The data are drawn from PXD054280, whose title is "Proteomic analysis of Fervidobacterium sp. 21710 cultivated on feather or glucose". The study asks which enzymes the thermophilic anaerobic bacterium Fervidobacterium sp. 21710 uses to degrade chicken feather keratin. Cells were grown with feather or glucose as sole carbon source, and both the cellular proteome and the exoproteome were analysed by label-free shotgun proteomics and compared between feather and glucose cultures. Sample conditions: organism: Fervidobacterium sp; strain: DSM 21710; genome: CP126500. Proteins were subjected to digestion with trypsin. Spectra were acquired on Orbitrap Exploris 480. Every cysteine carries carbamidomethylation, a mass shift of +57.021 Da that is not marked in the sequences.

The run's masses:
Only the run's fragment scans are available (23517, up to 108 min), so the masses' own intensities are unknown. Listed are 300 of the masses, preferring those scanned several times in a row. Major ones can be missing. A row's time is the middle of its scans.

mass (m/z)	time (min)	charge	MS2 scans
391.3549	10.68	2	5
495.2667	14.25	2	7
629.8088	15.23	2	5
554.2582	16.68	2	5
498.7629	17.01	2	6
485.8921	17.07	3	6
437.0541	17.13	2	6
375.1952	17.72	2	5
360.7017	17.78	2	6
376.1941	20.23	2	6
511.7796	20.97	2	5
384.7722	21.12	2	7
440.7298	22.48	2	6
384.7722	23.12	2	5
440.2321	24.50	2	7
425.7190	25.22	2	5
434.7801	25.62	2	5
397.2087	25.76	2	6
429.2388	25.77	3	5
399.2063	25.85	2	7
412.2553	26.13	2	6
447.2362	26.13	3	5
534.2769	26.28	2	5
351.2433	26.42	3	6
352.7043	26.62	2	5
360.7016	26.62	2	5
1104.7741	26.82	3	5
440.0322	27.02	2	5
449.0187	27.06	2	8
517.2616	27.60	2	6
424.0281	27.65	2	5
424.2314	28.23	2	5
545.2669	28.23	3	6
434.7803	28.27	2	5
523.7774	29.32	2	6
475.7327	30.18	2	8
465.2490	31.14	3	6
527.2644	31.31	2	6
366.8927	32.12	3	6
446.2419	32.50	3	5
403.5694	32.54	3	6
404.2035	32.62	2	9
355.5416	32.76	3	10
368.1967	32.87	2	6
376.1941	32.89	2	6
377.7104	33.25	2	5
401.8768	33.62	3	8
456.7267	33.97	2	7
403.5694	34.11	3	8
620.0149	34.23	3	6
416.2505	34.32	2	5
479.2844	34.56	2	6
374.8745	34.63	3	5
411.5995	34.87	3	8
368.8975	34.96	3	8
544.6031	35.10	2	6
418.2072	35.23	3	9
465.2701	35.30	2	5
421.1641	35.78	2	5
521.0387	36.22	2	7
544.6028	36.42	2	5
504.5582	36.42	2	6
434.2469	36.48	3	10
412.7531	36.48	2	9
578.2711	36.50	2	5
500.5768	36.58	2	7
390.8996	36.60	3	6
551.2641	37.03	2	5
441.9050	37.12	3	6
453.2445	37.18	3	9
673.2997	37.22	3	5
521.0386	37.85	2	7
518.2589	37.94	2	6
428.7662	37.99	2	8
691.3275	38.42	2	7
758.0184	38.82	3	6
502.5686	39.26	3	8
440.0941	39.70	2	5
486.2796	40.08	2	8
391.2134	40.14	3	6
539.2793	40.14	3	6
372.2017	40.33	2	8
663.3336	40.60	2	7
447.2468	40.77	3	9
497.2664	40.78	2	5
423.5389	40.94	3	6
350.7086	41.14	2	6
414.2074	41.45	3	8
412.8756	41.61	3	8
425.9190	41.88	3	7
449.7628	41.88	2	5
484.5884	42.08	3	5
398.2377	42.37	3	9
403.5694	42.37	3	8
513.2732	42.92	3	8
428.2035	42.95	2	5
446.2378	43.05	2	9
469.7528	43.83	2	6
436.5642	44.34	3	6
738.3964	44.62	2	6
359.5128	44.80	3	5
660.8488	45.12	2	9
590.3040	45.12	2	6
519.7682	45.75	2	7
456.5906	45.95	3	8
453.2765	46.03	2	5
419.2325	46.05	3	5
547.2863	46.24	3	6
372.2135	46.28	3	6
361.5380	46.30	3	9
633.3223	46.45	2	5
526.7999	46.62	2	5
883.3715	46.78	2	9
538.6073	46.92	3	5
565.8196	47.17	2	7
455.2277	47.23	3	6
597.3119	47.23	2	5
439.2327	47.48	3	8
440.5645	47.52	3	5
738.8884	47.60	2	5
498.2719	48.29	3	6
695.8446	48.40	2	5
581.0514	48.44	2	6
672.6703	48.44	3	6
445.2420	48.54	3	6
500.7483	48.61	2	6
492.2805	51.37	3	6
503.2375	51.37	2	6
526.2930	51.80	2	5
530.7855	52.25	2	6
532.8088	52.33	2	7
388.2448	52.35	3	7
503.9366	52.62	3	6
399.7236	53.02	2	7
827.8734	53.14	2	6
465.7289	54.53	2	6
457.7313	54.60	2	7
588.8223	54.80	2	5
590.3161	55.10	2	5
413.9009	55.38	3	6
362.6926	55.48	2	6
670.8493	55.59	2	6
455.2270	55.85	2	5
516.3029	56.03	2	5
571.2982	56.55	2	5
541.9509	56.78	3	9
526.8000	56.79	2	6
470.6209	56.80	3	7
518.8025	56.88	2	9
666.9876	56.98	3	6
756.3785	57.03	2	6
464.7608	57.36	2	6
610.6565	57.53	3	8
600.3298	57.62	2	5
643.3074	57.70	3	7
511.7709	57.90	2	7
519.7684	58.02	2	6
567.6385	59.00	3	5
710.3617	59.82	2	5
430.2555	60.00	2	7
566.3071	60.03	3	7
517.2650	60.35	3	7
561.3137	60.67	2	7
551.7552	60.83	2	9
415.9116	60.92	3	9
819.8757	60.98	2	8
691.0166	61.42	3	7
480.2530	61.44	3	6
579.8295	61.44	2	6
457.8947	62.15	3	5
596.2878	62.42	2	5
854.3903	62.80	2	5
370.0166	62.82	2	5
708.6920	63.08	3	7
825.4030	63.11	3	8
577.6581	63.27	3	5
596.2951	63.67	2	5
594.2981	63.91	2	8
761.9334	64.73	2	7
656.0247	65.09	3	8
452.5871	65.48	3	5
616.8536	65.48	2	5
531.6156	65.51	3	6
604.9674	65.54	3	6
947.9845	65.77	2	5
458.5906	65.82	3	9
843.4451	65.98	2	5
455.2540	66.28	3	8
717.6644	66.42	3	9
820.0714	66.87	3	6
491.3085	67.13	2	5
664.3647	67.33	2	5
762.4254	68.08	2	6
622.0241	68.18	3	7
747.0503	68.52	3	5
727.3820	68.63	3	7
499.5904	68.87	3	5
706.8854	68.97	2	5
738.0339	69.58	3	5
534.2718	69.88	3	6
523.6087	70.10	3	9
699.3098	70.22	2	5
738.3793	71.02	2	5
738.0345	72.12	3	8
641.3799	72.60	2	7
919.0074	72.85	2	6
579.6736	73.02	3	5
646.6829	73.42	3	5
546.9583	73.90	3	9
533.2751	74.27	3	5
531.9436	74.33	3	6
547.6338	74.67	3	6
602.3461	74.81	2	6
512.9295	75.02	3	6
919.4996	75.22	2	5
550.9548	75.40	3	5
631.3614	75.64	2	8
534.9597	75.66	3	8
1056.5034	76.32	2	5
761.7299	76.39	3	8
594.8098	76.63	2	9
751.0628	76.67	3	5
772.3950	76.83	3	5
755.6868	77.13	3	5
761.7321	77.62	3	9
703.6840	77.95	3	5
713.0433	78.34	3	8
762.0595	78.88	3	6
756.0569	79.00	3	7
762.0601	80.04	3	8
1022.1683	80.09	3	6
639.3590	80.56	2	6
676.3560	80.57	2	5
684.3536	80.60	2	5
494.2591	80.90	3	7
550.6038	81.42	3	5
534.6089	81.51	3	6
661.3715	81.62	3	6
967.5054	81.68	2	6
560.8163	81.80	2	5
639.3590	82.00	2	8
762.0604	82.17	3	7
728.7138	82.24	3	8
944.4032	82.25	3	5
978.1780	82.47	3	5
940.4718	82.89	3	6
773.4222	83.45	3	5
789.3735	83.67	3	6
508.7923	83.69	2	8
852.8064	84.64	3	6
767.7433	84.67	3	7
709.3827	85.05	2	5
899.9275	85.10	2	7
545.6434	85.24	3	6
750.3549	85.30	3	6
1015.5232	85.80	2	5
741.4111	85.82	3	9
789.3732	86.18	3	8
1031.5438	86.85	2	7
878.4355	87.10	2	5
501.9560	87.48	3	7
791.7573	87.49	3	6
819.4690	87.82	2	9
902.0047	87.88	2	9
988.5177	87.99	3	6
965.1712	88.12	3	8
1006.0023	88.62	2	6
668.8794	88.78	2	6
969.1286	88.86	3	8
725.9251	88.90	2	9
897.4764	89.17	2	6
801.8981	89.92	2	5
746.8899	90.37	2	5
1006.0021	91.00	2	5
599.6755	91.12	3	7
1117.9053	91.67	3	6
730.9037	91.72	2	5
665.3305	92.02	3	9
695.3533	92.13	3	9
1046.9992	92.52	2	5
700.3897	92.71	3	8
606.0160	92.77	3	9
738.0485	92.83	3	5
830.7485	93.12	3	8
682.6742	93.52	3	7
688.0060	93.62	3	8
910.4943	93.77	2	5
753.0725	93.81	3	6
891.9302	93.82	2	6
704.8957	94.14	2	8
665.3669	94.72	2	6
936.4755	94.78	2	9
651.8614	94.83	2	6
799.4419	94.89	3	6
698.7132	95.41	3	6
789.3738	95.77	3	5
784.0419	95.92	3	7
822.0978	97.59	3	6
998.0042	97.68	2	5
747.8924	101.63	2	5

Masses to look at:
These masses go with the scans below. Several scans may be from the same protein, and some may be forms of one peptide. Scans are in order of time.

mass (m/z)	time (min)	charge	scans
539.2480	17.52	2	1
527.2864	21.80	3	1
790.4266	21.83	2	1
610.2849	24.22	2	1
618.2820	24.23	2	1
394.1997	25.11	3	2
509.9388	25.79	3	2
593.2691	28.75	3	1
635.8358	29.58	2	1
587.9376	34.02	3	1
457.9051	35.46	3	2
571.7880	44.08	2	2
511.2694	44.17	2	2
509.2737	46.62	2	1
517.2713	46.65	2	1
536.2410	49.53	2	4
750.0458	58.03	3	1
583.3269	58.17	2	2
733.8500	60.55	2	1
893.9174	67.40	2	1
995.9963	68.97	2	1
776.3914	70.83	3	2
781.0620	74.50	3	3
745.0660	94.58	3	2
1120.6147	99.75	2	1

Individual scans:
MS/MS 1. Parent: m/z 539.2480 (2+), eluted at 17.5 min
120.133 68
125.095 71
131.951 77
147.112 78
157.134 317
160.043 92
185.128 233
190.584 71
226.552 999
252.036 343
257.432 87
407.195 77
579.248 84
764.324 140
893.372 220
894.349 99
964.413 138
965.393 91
Candidate: LAEANGDMEK
P(correct): 99%
Close rivals: none
From: Elongation factor Ts (tsf, A0A7V4KC80, Fervidobacterium pennivorans)
Marked peaks: a2 (157.134); b2 (185.128); y8 (893.372); y7 (764.324); y9 (964.413); y5 (579.248); y1 (147.112); y3 (407.195)

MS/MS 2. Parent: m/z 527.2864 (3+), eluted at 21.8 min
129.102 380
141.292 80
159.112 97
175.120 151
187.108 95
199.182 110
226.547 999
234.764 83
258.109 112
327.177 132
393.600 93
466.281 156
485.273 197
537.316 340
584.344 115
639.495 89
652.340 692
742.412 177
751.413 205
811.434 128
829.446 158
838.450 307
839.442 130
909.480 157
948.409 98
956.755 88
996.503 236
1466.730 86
Candidate: KQEVVSASVDAYKR
P(correct): 99%
Close rivals: none
From: Uncharacterized protein (ENT78_02605, A0A7V4KC95, Fervidobacterium pennivorans)
Marked peaks: y5 (652.340); y4 (537.316); y7 (838.450); y9 (996.503); y6 (751.413); b4 (485.273); b7 (742.412); b8 (829.446); y8 (909.480); y3 (466.281); y1 (175.120); b8-H2O (811.434); b5 (584.344); QE internal (258.109); VS-CO internal (159.112); VS internal (187.108)

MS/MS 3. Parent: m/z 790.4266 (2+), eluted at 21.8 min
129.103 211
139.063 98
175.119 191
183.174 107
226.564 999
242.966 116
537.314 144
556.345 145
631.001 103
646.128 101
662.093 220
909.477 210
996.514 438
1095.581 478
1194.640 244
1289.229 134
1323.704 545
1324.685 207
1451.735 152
Same neutral mass as scan 2, at another charge and at about the same time. Recurring here: scan 2's y1, y4, y8 and y9.
Candidate: KQEVVSASVDAYKR
P(correct): 99%
Close rivals: none
From: Uncharacterized protein (ENT78_02605, A0A7V4KC95, Fervidobacterium pennivorans)
Marked peaks: y12 (1323.704); y10 (1095.581); y9 (996.514); y11 (1194.640); y8 (909.477); y1 (175.119); y13 (1451.735); y4 (537.314)

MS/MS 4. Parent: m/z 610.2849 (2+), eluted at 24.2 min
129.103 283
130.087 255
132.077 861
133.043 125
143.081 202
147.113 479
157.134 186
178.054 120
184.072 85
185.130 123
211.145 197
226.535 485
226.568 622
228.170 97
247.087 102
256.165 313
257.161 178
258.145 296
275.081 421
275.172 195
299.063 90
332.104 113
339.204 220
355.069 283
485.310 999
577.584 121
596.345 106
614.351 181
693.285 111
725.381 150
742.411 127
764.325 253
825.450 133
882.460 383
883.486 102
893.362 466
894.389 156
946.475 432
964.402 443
Compared with scan 1, this peptide measures about 142.07 Da heavier. Recurring here: that scan's y1, y7, y8 and y9.
Candidate: AALAEANGDMEK
P(correct): 99%
Close rivals: none
From: Elongation factor Ts (tsf, A0A7V4KC80, Fervidobacterium pennivorans)
Marked peaks: y1 (147.113); y8 (893.362); y9 (964.402); b3 (256.165); y2-H2O (258.145); y1-H2O (129.103); y1-NH3 (130.087); y7 (764.325); b2 (143.081); y6 (693.285); a3 (228.170)

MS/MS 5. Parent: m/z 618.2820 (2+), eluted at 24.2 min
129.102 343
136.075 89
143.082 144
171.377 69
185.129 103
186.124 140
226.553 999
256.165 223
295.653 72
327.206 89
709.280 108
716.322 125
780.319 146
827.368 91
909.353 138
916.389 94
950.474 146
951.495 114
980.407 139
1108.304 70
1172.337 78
Against scan 4, this peptide measures about 15.99 Da heavier. The peaks in common include scan 4's b2 and b3. Shifted by that mass: scan 4's y6 to 709.280, y7 to 780.319, y8 to 909.353, y9 to 980.407.
Candidate: AALAEANGDM(ox)EK
P(correct): 90%
Close rivals: none
From: Elongation factor Ts (tsf, A0A7V4KC80, Fervidobacterium pennivorans)
Marked peaks: y1-H2O (129.102); b3 (256.165); y7 (780.319); b2 (143.082); y9 (980.407); y8 (909.353); y7-CH4SO (716.322); y6 (709.280); b4 (327.206)

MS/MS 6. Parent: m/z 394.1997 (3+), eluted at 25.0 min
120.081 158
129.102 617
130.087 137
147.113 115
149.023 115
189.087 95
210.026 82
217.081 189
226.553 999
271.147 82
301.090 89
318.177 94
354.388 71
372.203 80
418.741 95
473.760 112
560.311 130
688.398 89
Candidate: TDEFKELGNK
P(correct): 95%
Close rivals: none
From: Elongation factor Ts (tsf, A0A7V4KC80, Fervidobacterium pennivorans)
Marked peaks: y1-H2O (129.102); b2 (217.081); F immonium (120.081); y1-NH3 (130.087); y1 (147.113); a2 (189.087); y3 (318.177); y6 (688.398)

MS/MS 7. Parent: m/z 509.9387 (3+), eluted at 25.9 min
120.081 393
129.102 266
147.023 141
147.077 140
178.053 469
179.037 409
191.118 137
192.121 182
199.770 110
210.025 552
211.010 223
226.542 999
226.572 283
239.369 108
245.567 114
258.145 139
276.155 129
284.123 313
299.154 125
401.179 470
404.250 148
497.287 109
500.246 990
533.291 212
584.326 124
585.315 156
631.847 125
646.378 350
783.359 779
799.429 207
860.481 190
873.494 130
Candidate: REDVPADVIEKEK
P(correct): 99%
Close rivals: none
From: Elongation factor Ts (tsf, A0A7V4KC80, Fervidobacterium pennivorans)
Marked peaks: b4 (500.246); b7 (783.359); b3 (401.179); y5 (646.378); PAD internal (284.123); y1-H2O (129.102); y4 (533.291); y7 (860.481); y3 (404.250); y2-H2O (258.145); y2 (276.155); b5++ (299.154)

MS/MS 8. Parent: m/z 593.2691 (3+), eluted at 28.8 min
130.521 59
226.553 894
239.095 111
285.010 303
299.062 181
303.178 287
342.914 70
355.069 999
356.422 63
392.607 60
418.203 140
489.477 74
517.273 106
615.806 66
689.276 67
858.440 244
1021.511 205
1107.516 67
Candidate: M(ox)SQADAHYGGNLVDGAR
P(correct): 90%
Close rivals: none
From: 3-aminobutyryl-CoA ammonia lyase (JM64_03885, A0A172T2M7, Fervidobacterium pennivorans)
Marked peaks: y3 (303.178); y9 (858.440); y10 (1021.511); y4 (418.203); y5 (517.273)

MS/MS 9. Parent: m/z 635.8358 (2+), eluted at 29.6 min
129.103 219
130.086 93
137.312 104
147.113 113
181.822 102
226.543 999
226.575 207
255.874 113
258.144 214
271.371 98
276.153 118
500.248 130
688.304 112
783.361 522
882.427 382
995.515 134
Against scan 7, this peptide measures about 257.14 Da lighter. The peaks in common include that scan's b4, b7 and y2. Moved by the same mass: scan 7's y3 to 147.113 (y1 here).
Candidate: REDVPADVIEK
P(correct): 99%
Close rivals: none
From: Elongation factor Ts (tsf, A0A7V4KC80, Fervidobacterium pennivorans)
Marked peaks: b7 (783.361); b8 (882.427); y1-H2O (129.103); y2-H2O (258.144); b9 (995.515); b4 (500.248); y2 (276.153); y1 (147.113); y1-NH3 (130.086)

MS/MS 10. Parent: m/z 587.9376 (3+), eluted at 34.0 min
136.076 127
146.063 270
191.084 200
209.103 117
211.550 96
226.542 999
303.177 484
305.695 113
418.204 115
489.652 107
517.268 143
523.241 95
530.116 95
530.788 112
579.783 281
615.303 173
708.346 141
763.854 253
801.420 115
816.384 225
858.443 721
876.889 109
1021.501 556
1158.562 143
Compared with scan 8, this peptide measures about 15.99 Da lighter. Shared peaks include scan 8's y3, y4, y5, y9 and y10.
Candidate: MSQADAHYGGNLVDGAR
P(correct): 99%
Close rivals: none
From: 3-aminobutyryl-CoA ammonia lyase (JM64_03885, A0A172T2M7, Fervidobacterium pennivorans)
Marked peaks: y9 (858.443); y10 (1021.501); y3 (303.177); y11++ (579.783); y15-NH3++ (763.854); a2 (191.084); y12++ (615.303); y11 (1158.562); y5 (517.268); Y immonium (136.076); AH internal (209.103); y4 (418.204); y8 (801.420)

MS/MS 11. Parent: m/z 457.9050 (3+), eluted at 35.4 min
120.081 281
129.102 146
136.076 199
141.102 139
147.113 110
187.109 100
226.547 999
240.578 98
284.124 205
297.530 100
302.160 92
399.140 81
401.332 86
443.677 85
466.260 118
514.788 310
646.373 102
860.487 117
Candidate: EDVPADVIEKEK
P(correct): 90%
Close rivals: none
From: Elongation factor Ts (tsf, A0A7V4KC80, Fervidobacterium pennivorans)
Marked peaks: y9++ (514.788); PAD internal (284.124); y1-H2O (129.102); y8++ (466.260); y7 (860.487); y1 (147.113); y5 (646.373)

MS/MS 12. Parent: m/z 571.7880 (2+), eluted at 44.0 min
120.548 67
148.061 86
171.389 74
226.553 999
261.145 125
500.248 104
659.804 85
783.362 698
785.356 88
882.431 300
Compared with scan 9, this peptide measures about 128.10 Da lighter. Shared peaks include scan 9's b4, b7 and b8. Shifted by that mass: that scan's y2 to 148.061 (y1 here).
Candidate: REDVPADVIE
P(correct): 90%
Close rivals: none
From: Elongation factor Ts (tsf, A0A7V4KC80, Fervidobacterium pennivorans)
Marked peaks: b7 (783.362); b8 (882.431); y2 (261.145); b4 (500.248); y1 (148.061)

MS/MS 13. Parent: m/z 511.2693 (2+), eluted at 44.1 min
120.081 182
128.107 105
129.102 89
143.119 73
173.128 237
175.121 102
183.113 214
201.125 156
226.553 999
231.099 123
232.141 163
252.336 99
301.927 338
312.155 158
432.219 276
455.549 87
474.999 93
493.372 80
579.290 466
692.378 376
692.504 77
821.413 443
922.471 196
Candidate: VTELFAEGR
P(correct): 99%
Close rivals: none
From: Uncharacterized protein (ENT78_02605, A0A7V4KC95, Fervidobacterium pennivorans)
Marked peaks: y5 (579.290); y7 (821.413); y6 (692.378); y4 (432.219); a2 (173.128); b2-H2O (183.113); y8 (922.471); F immonium (120.081); y2 (232.141); b3-H2O (312.155); b2 (201.125); TE internal (231.099); y1 (175.121)

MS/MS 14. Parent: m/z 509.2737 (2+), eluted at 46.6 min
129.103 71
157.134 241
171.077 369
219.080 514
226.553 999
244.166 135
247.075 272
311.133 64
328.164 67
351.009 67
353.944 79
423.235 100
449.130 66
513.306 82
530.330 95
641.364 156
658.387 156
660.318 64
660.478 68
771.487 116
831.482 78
Candidate: DMIQQAIAK
P(correct): 90%
Close rivals: none
From: Elongation factor Ts (tsf, A0A7V4KC80, Fervidobacterium pennivorans)
Marked peaks: a2 (219.080); b2 (247.075); y6 (658.387); y6-NH3 (641.364); y7 (771.487); y5 (530.330); y5-NH3 (513.306); y1-H2O (129.103); QQA internal (328.164)

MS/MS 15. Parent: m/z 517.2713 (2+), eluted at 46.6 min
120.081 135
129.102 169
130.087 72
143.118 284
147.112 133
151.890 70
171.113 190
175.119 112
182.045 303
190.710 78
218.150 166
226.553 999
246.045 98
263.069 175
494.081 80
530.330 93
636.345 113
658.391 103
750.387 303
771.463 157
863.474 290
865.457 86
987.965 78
Relative to scan 14, this peptide measures about 16.00 Da heavier. Recurring here: that scan's y5 and y6. Shifted by that mass: that scan's b2 to 263.069.
Candidate: DM(ox)IQQAIAK
P(correct): 99%
Close rivals: none
From: Elongation factor Ts (tsf, A0A7V4KC80, Fervidobacterium pennivorans)
Marked peaks: b2 (263.069); y1-H2O (129.102); y2 (218.150); y7 (771.463); y1 (147.112); y6 (658.391); y5 (530.330); y1-NH3 (130.087)

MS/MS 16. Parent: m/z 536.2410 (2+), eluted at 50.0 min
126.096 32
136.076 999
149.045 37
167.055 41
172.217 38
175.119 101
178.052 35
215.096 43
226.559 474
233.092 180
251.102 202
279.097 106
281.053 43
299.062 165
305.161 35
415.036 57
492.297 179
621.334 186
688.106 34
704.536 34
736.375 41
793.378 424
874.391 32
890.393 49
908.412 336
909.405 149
Candidate: YDGDEGLFR
P(correct): 99%
Close rivals: none
From: 3-aminobutyryl-CoA ammonia lyase (JM64_03885, A0A172T2M7, Fervidobacterium pennivorans)
Marked peaks: Y immonium (136.076); y7 (793.378); y8 (908.412); a2 (251.102); y5 (621.334); y4 (492.297); b2 (279.097); y1 (175.119); y8-H2O (890.393); y6 (736.375); y2-NH3 (305.161)

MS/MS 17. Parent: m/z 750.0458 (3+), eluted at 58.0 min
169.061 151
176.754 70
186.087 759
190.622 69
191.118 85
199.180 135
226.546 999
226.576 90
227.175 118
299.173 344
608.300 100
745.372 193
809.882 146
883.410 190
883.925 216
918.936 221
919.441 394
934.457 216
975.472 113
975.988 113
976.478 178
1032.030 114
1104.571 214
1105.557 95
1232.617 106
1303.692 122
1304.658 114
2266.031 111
Candidate: GQLIAFEGEAQGLGTTQDREK
P(correct): 90%
Close rivals: none
From: Uncharacterized protein (ENT78_02605, A0A7V4KC95, Fervidobacterium pennivorans)
Marked peaks: b2 (186.087); y17++ isotope (919.441); b3 (299.173); y17++ (918.936); y8 (934.457); y10 (1104.571); y14++ (745.372); y16++ (883.410); b2-NH3 (169.061); y15++ (809.882); LI-CO internal (199.180); LI internal (227.175); y19++ (1032.030); y18++ (975.472); y11 (1232.617); y11-NH3++ (608.300)

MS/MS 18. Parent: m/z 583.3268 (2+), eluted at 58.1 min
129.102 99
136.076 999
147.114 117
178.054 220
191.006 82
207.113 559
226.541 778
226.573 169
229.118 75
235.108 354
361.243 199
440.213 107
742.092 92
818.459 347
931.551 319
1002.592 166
Candidate: YALDQTITIK
P(correct): 99%
Close rivals: none
From: Elongation factor Ts (tsf, A0A7V4KC80, Fervidobacterium pennivorans)
Marked peaks: Y immonium (136.076); a2 (207.113); b2 (235.108); y7 (818.459); y8 (931.551); y3 (361.243); y9 (1002.592); y1 (147.114); y1-H2O (129.102); LD internal (229.118)

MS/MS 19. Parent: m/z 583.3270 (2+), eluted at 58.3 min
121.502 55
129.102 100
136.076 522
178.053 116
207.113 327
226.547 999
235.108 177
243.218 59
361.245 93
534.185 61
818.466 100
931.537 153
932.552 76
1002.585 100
Same precursor as scan 18 and at about the same time. Shared peaks include that scan's b2, y3, y7, y8 and y9.
Candidate: YALDQTITIK
P(correct): 90%
Close rivals: none
From: Elongation factor Ts (tsf, A0A7V4KC80, Fervidobacterium pennivorans)
Marked peaks: Y immonium (136.076); a2 (207.113); b2 (235.108); y8 (931.537); y9 (1002.585); y7 (818.466); y1-H2O (129.102); y3 (361.245)

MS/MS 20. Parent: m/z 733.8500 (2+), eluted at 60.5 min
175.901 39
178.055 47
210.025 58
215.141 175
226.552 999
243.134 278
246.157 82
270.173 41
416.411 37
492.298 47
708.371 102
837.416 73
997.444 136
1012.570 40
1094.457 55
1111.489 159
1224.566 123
Candidate: LELNCETDFVAR
P(correct): 99%
Close rivals: none
From: Elongation factor Ts (tsf, A0A7V4KC80, Fervidobacterium pennivorans)
Marked peaks: b2 (243.134); a2 (215.141); y9 (1111.489); y8 (997.444); y10 (1224.566); y6 (708.371); y2 (246.157); y7 (837.416); y9-NH3 (1094.457); y4 (492.298)

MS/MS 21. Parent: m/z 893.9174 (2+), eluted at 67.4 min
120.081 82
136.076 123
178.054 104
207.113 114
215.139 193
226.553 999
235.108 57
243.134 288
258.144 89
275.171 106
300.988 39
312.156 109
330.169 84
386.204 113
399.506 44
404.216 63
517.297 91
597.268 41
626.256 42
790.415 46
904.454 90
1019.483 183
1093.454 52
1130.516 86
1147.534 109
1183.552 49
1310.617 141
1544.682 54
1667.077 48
Candidate: LESFYQDNCLLEQK
P(correct): 99%
Close rivals: none
From: Elongation factor Ts (tsf, A0A7V4KC80, Fervidobacterium pennivorans)
Marked peaks: b2 (243.134); a2 (215.139); y8 (1019.483); y10 (1310.617); Y immonium (136.076); SF-CO internal (207.113); y3-H2O (386.204); y9 (1147.534); b3-H2O (312.156); y2 (275.171); y4 (517.297); y7 (904.454); y2-NH3 (258.144); y9-NH3 (1130.516); b3 (330.169); F immonium (120.081); y3 (404.216); SF internal (235.108); y12 (1544.682); y6 (790.415)

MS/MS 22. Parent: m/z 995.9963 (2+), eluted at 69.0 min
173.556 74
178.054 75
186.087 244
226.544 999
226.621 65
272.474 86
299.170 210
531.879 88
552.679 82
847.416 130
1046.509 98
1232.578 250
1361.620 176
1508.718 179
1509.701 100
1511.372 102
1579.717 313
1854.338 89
Against scan 17, this peptide measures about 257.14 Da lighter. The peaks in common include scan 17's b2 and b3. Shifted by that mass: scan 17's y10 to 847.416 (y8 here).
Candidate: GQLIAFEGEAQGLGTTQDR
P(correct): 90%
Close rivals: none
From: Uncharacterized protein (ENT78_02605, A0A7V4KC95, Fervidobacterium pennivorans)
Marked peaks: y15 (1579.717); y12 (1232.578); b2 (186.087); b3 (299.170); y14 (1508.718); y13 (1361.620); y8 (847.416); y10 (1046.509)

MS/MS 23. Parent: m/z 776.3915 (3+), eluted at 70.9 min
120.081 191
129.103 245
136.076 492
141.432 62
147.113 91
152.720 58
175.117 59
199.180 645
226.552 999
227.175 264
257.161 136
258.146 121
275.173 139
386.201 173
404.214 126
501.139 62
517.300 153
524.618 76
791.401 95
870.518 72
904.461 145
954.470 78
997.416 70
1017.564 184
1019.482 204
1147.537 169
Compared with scan 21, this peptide measures about 540.33 Da heavier. Shared peaks include that scan's y2, y3, y4, y7, y8 and y9.
Candidate: IIEGKLESFYQDNCLLEQK
P(correct): 99%
Close rivals: none
From: Elongation factor Ts (tsf, A0A7V4KC80, Fervidobacterium pennivorans)
Marked peaks: a2 (199.180); Y immonium (136.076); b2 (227.175); y1-H2O (129.103); y8 (1019.482); F immonium (120.081); b9 (1017.564); y3-H2O (386.201); y9 (1147.537); y4 (517.300); y7 (904.461); y2 (275.173); y2-H2O (257.161); y3 (404.214); y2-NH3 (258.146); y1 (147.113)

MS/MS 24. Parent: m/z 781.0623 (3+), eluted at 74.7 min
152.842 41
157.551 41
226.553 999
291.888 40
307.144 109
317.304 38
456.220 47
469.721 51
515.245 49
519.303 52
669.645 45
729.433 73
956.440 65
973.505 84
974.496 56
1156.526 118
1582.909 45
Candidate: SRPDINDSAAEVLDEPILVCK
P(correct): 90%
Close rivals: none
From: 3-aminobutyryl-CoA ammonia lyase (JM64_03885, A0A172T2M7, Fervidobacterium pennivorans)
Marked peaks: b11 (1156.526); y2 (307.144); y8 (973.505); y6 (729.433); b9 (956.440); y4 (519.303); b9-H2O++ (469.721); b4 (456.220)

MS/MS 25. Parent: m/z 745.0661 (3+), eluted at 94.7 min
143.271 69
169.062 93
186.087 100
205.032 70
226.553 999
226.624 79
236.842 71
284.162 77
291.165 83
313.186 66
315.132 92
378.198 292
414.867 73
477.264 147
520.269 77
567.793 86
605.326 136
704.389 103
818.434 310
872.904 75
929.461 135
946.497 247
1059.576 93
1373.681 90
Candidate: VTTFAQLVEGQLQNVQVSGSK
P(correct): 99%
Close rivals: none
From: Uncharacterized protein (ENT78_02605, A0A7V4KC95, Fervidobacterium pennivorans)
Marked peaks: y8 (818.434); y4 (378.198); y9 (946.497); y5 (477.264); y6 (605.326); y9-NH3 (929.461); y7 (704.389); GQ internal (186.087); y10 (1059.576); y13 (1373.681); y3 (291.165); b5 (520.269); b3-H2O (284.162); AQL internal (313.186)

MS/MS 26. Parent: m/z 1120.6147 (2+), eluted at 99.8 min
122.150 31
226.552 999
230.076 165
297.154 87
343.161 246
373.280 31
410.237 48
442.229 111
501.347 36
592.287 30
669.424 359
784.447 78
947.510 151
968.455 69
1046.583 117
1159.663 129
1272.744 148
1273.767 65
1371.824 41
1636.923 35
Candidate: DNLVYTYVLLVYDPAQILK
P(correct): 99%
Close rivals: none
From: Uncharacterized protein (ENT78_02605, A0A7V4KC95, Fervidobacterium pennivorans)
Marked peaks: y6 (669.424); b3 (343.161); b2 (230.076); y8 (947.510); y11 (1272.744); y10 (1159.663); y9 (1046.583); b4 (442.229); PAQ internal (297.154); y7 (784.447); b8 (968.455); PAQI internal (410.237); y12 (1371.824); y4 (501.347); y3 (373.280)

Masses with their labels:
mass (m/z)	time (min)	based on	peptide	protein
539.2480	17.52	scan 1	LAEANGDMEK	tsf
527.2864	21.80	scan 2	KQEVVSASVDAYKR	Uncharacterized protein (A0A7V4KC95)
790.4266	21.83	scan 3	KQEVVSASVDAYKR	Uncharacterized protein (A0A7V4KC95)
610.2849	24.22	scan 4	AALAEANGDMEK	tsf
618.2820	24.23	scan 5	AALAEANGDM(ox)EK	tsf
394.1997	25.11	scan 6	TDEFKELGNK	tsf
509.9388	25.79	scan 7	REDVPADVIEKEK	tsf
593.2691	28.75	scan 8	M(ox)SQADAHYGGNLVDGAR	3-aminobutyryl-CoA ammonia lyase (A0A172T2M7)
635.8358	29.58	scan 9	REDVPADVIEK	tsf
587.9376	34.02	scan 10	MSQADAHYGGNLVDGAR	3-aminobutyryl-CoA ammonia lyase (A0A172T2M7)
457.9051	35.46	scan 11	EDVPADVIEKEK	tsf
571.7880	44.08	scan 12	REDVPADVIE	tsf
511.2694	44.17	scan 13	VTELFAEGR	Uncharacterized protein (A0A7V4KC95)
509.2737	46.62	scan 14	DMIQQAIAK	tsf
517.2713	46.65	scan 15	DM(ox)IQQAIAK	tsf
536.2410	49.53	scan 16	YDGDEGLFR	3-aminobutyryl-CoA ammonia lyase (A0A172T2M7)
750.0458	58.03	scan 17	GQLIAFEGEAQGLGTTQDREK	Uncharacterized protein (A0A7V4KC95)
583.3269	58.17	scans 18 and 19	YALDQTITIK	tsf
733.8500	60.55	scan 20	LELNCETDFVAR	tsf
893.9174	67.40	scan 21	LESFYQDNCLLEQK	tsf
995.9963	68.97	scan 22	GQLIAFEGEAQGLGTTQDR	Uncharacterized protein (A0A7V4KC95)
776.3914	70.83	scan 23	IIEGKLESFYQDNCLLEQK	tsf
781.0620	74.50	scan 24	SRPDINDSAAEVLDEPILVCK	3-aminobutyryl-CoA ammonia lyase (A0A172T2M7)
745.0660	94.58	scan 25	VTTFAQLVEGQLQNVQVSGSK	Uncharacterized protein (A0A7V4KC95)
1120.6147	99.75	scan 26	DNLVYTYVLLVYDPAQILK	Uncharacterized protein (A0A7V4KC95)

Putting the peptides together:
- Scans 1, 4, 5, 6, 7, 9, 11, 12, 14, 15, 18, 19, 20, 21 and 23: 12 peptides of Elongation factor Ts (tsf, A0A7V4KC80, Fervidobacterium pennivorans). These scans cover residues 24-35, 75-96, 111-123 and 143-180 of its 197 residues.
- Scans 2, 3, 13, 17, 22, 25 and 26: 6 peptides of Uncharacterized protein (ENT78_02605, A0A7V4KC95, Fervidobacterium pennivorans). These scans cover residues 66-86, 103-146 and 161-179 of its 221 residues.
- Scans 8, 10, 16 and 24: 3 peptides of 3-aminobutyryl-CoA ammonia lyase (JM64_03885, A0A172T2M7, Fervidobacterium pennivorans). These scans cover residues 18-34, 50-58 and 101-121 of its 139 residues.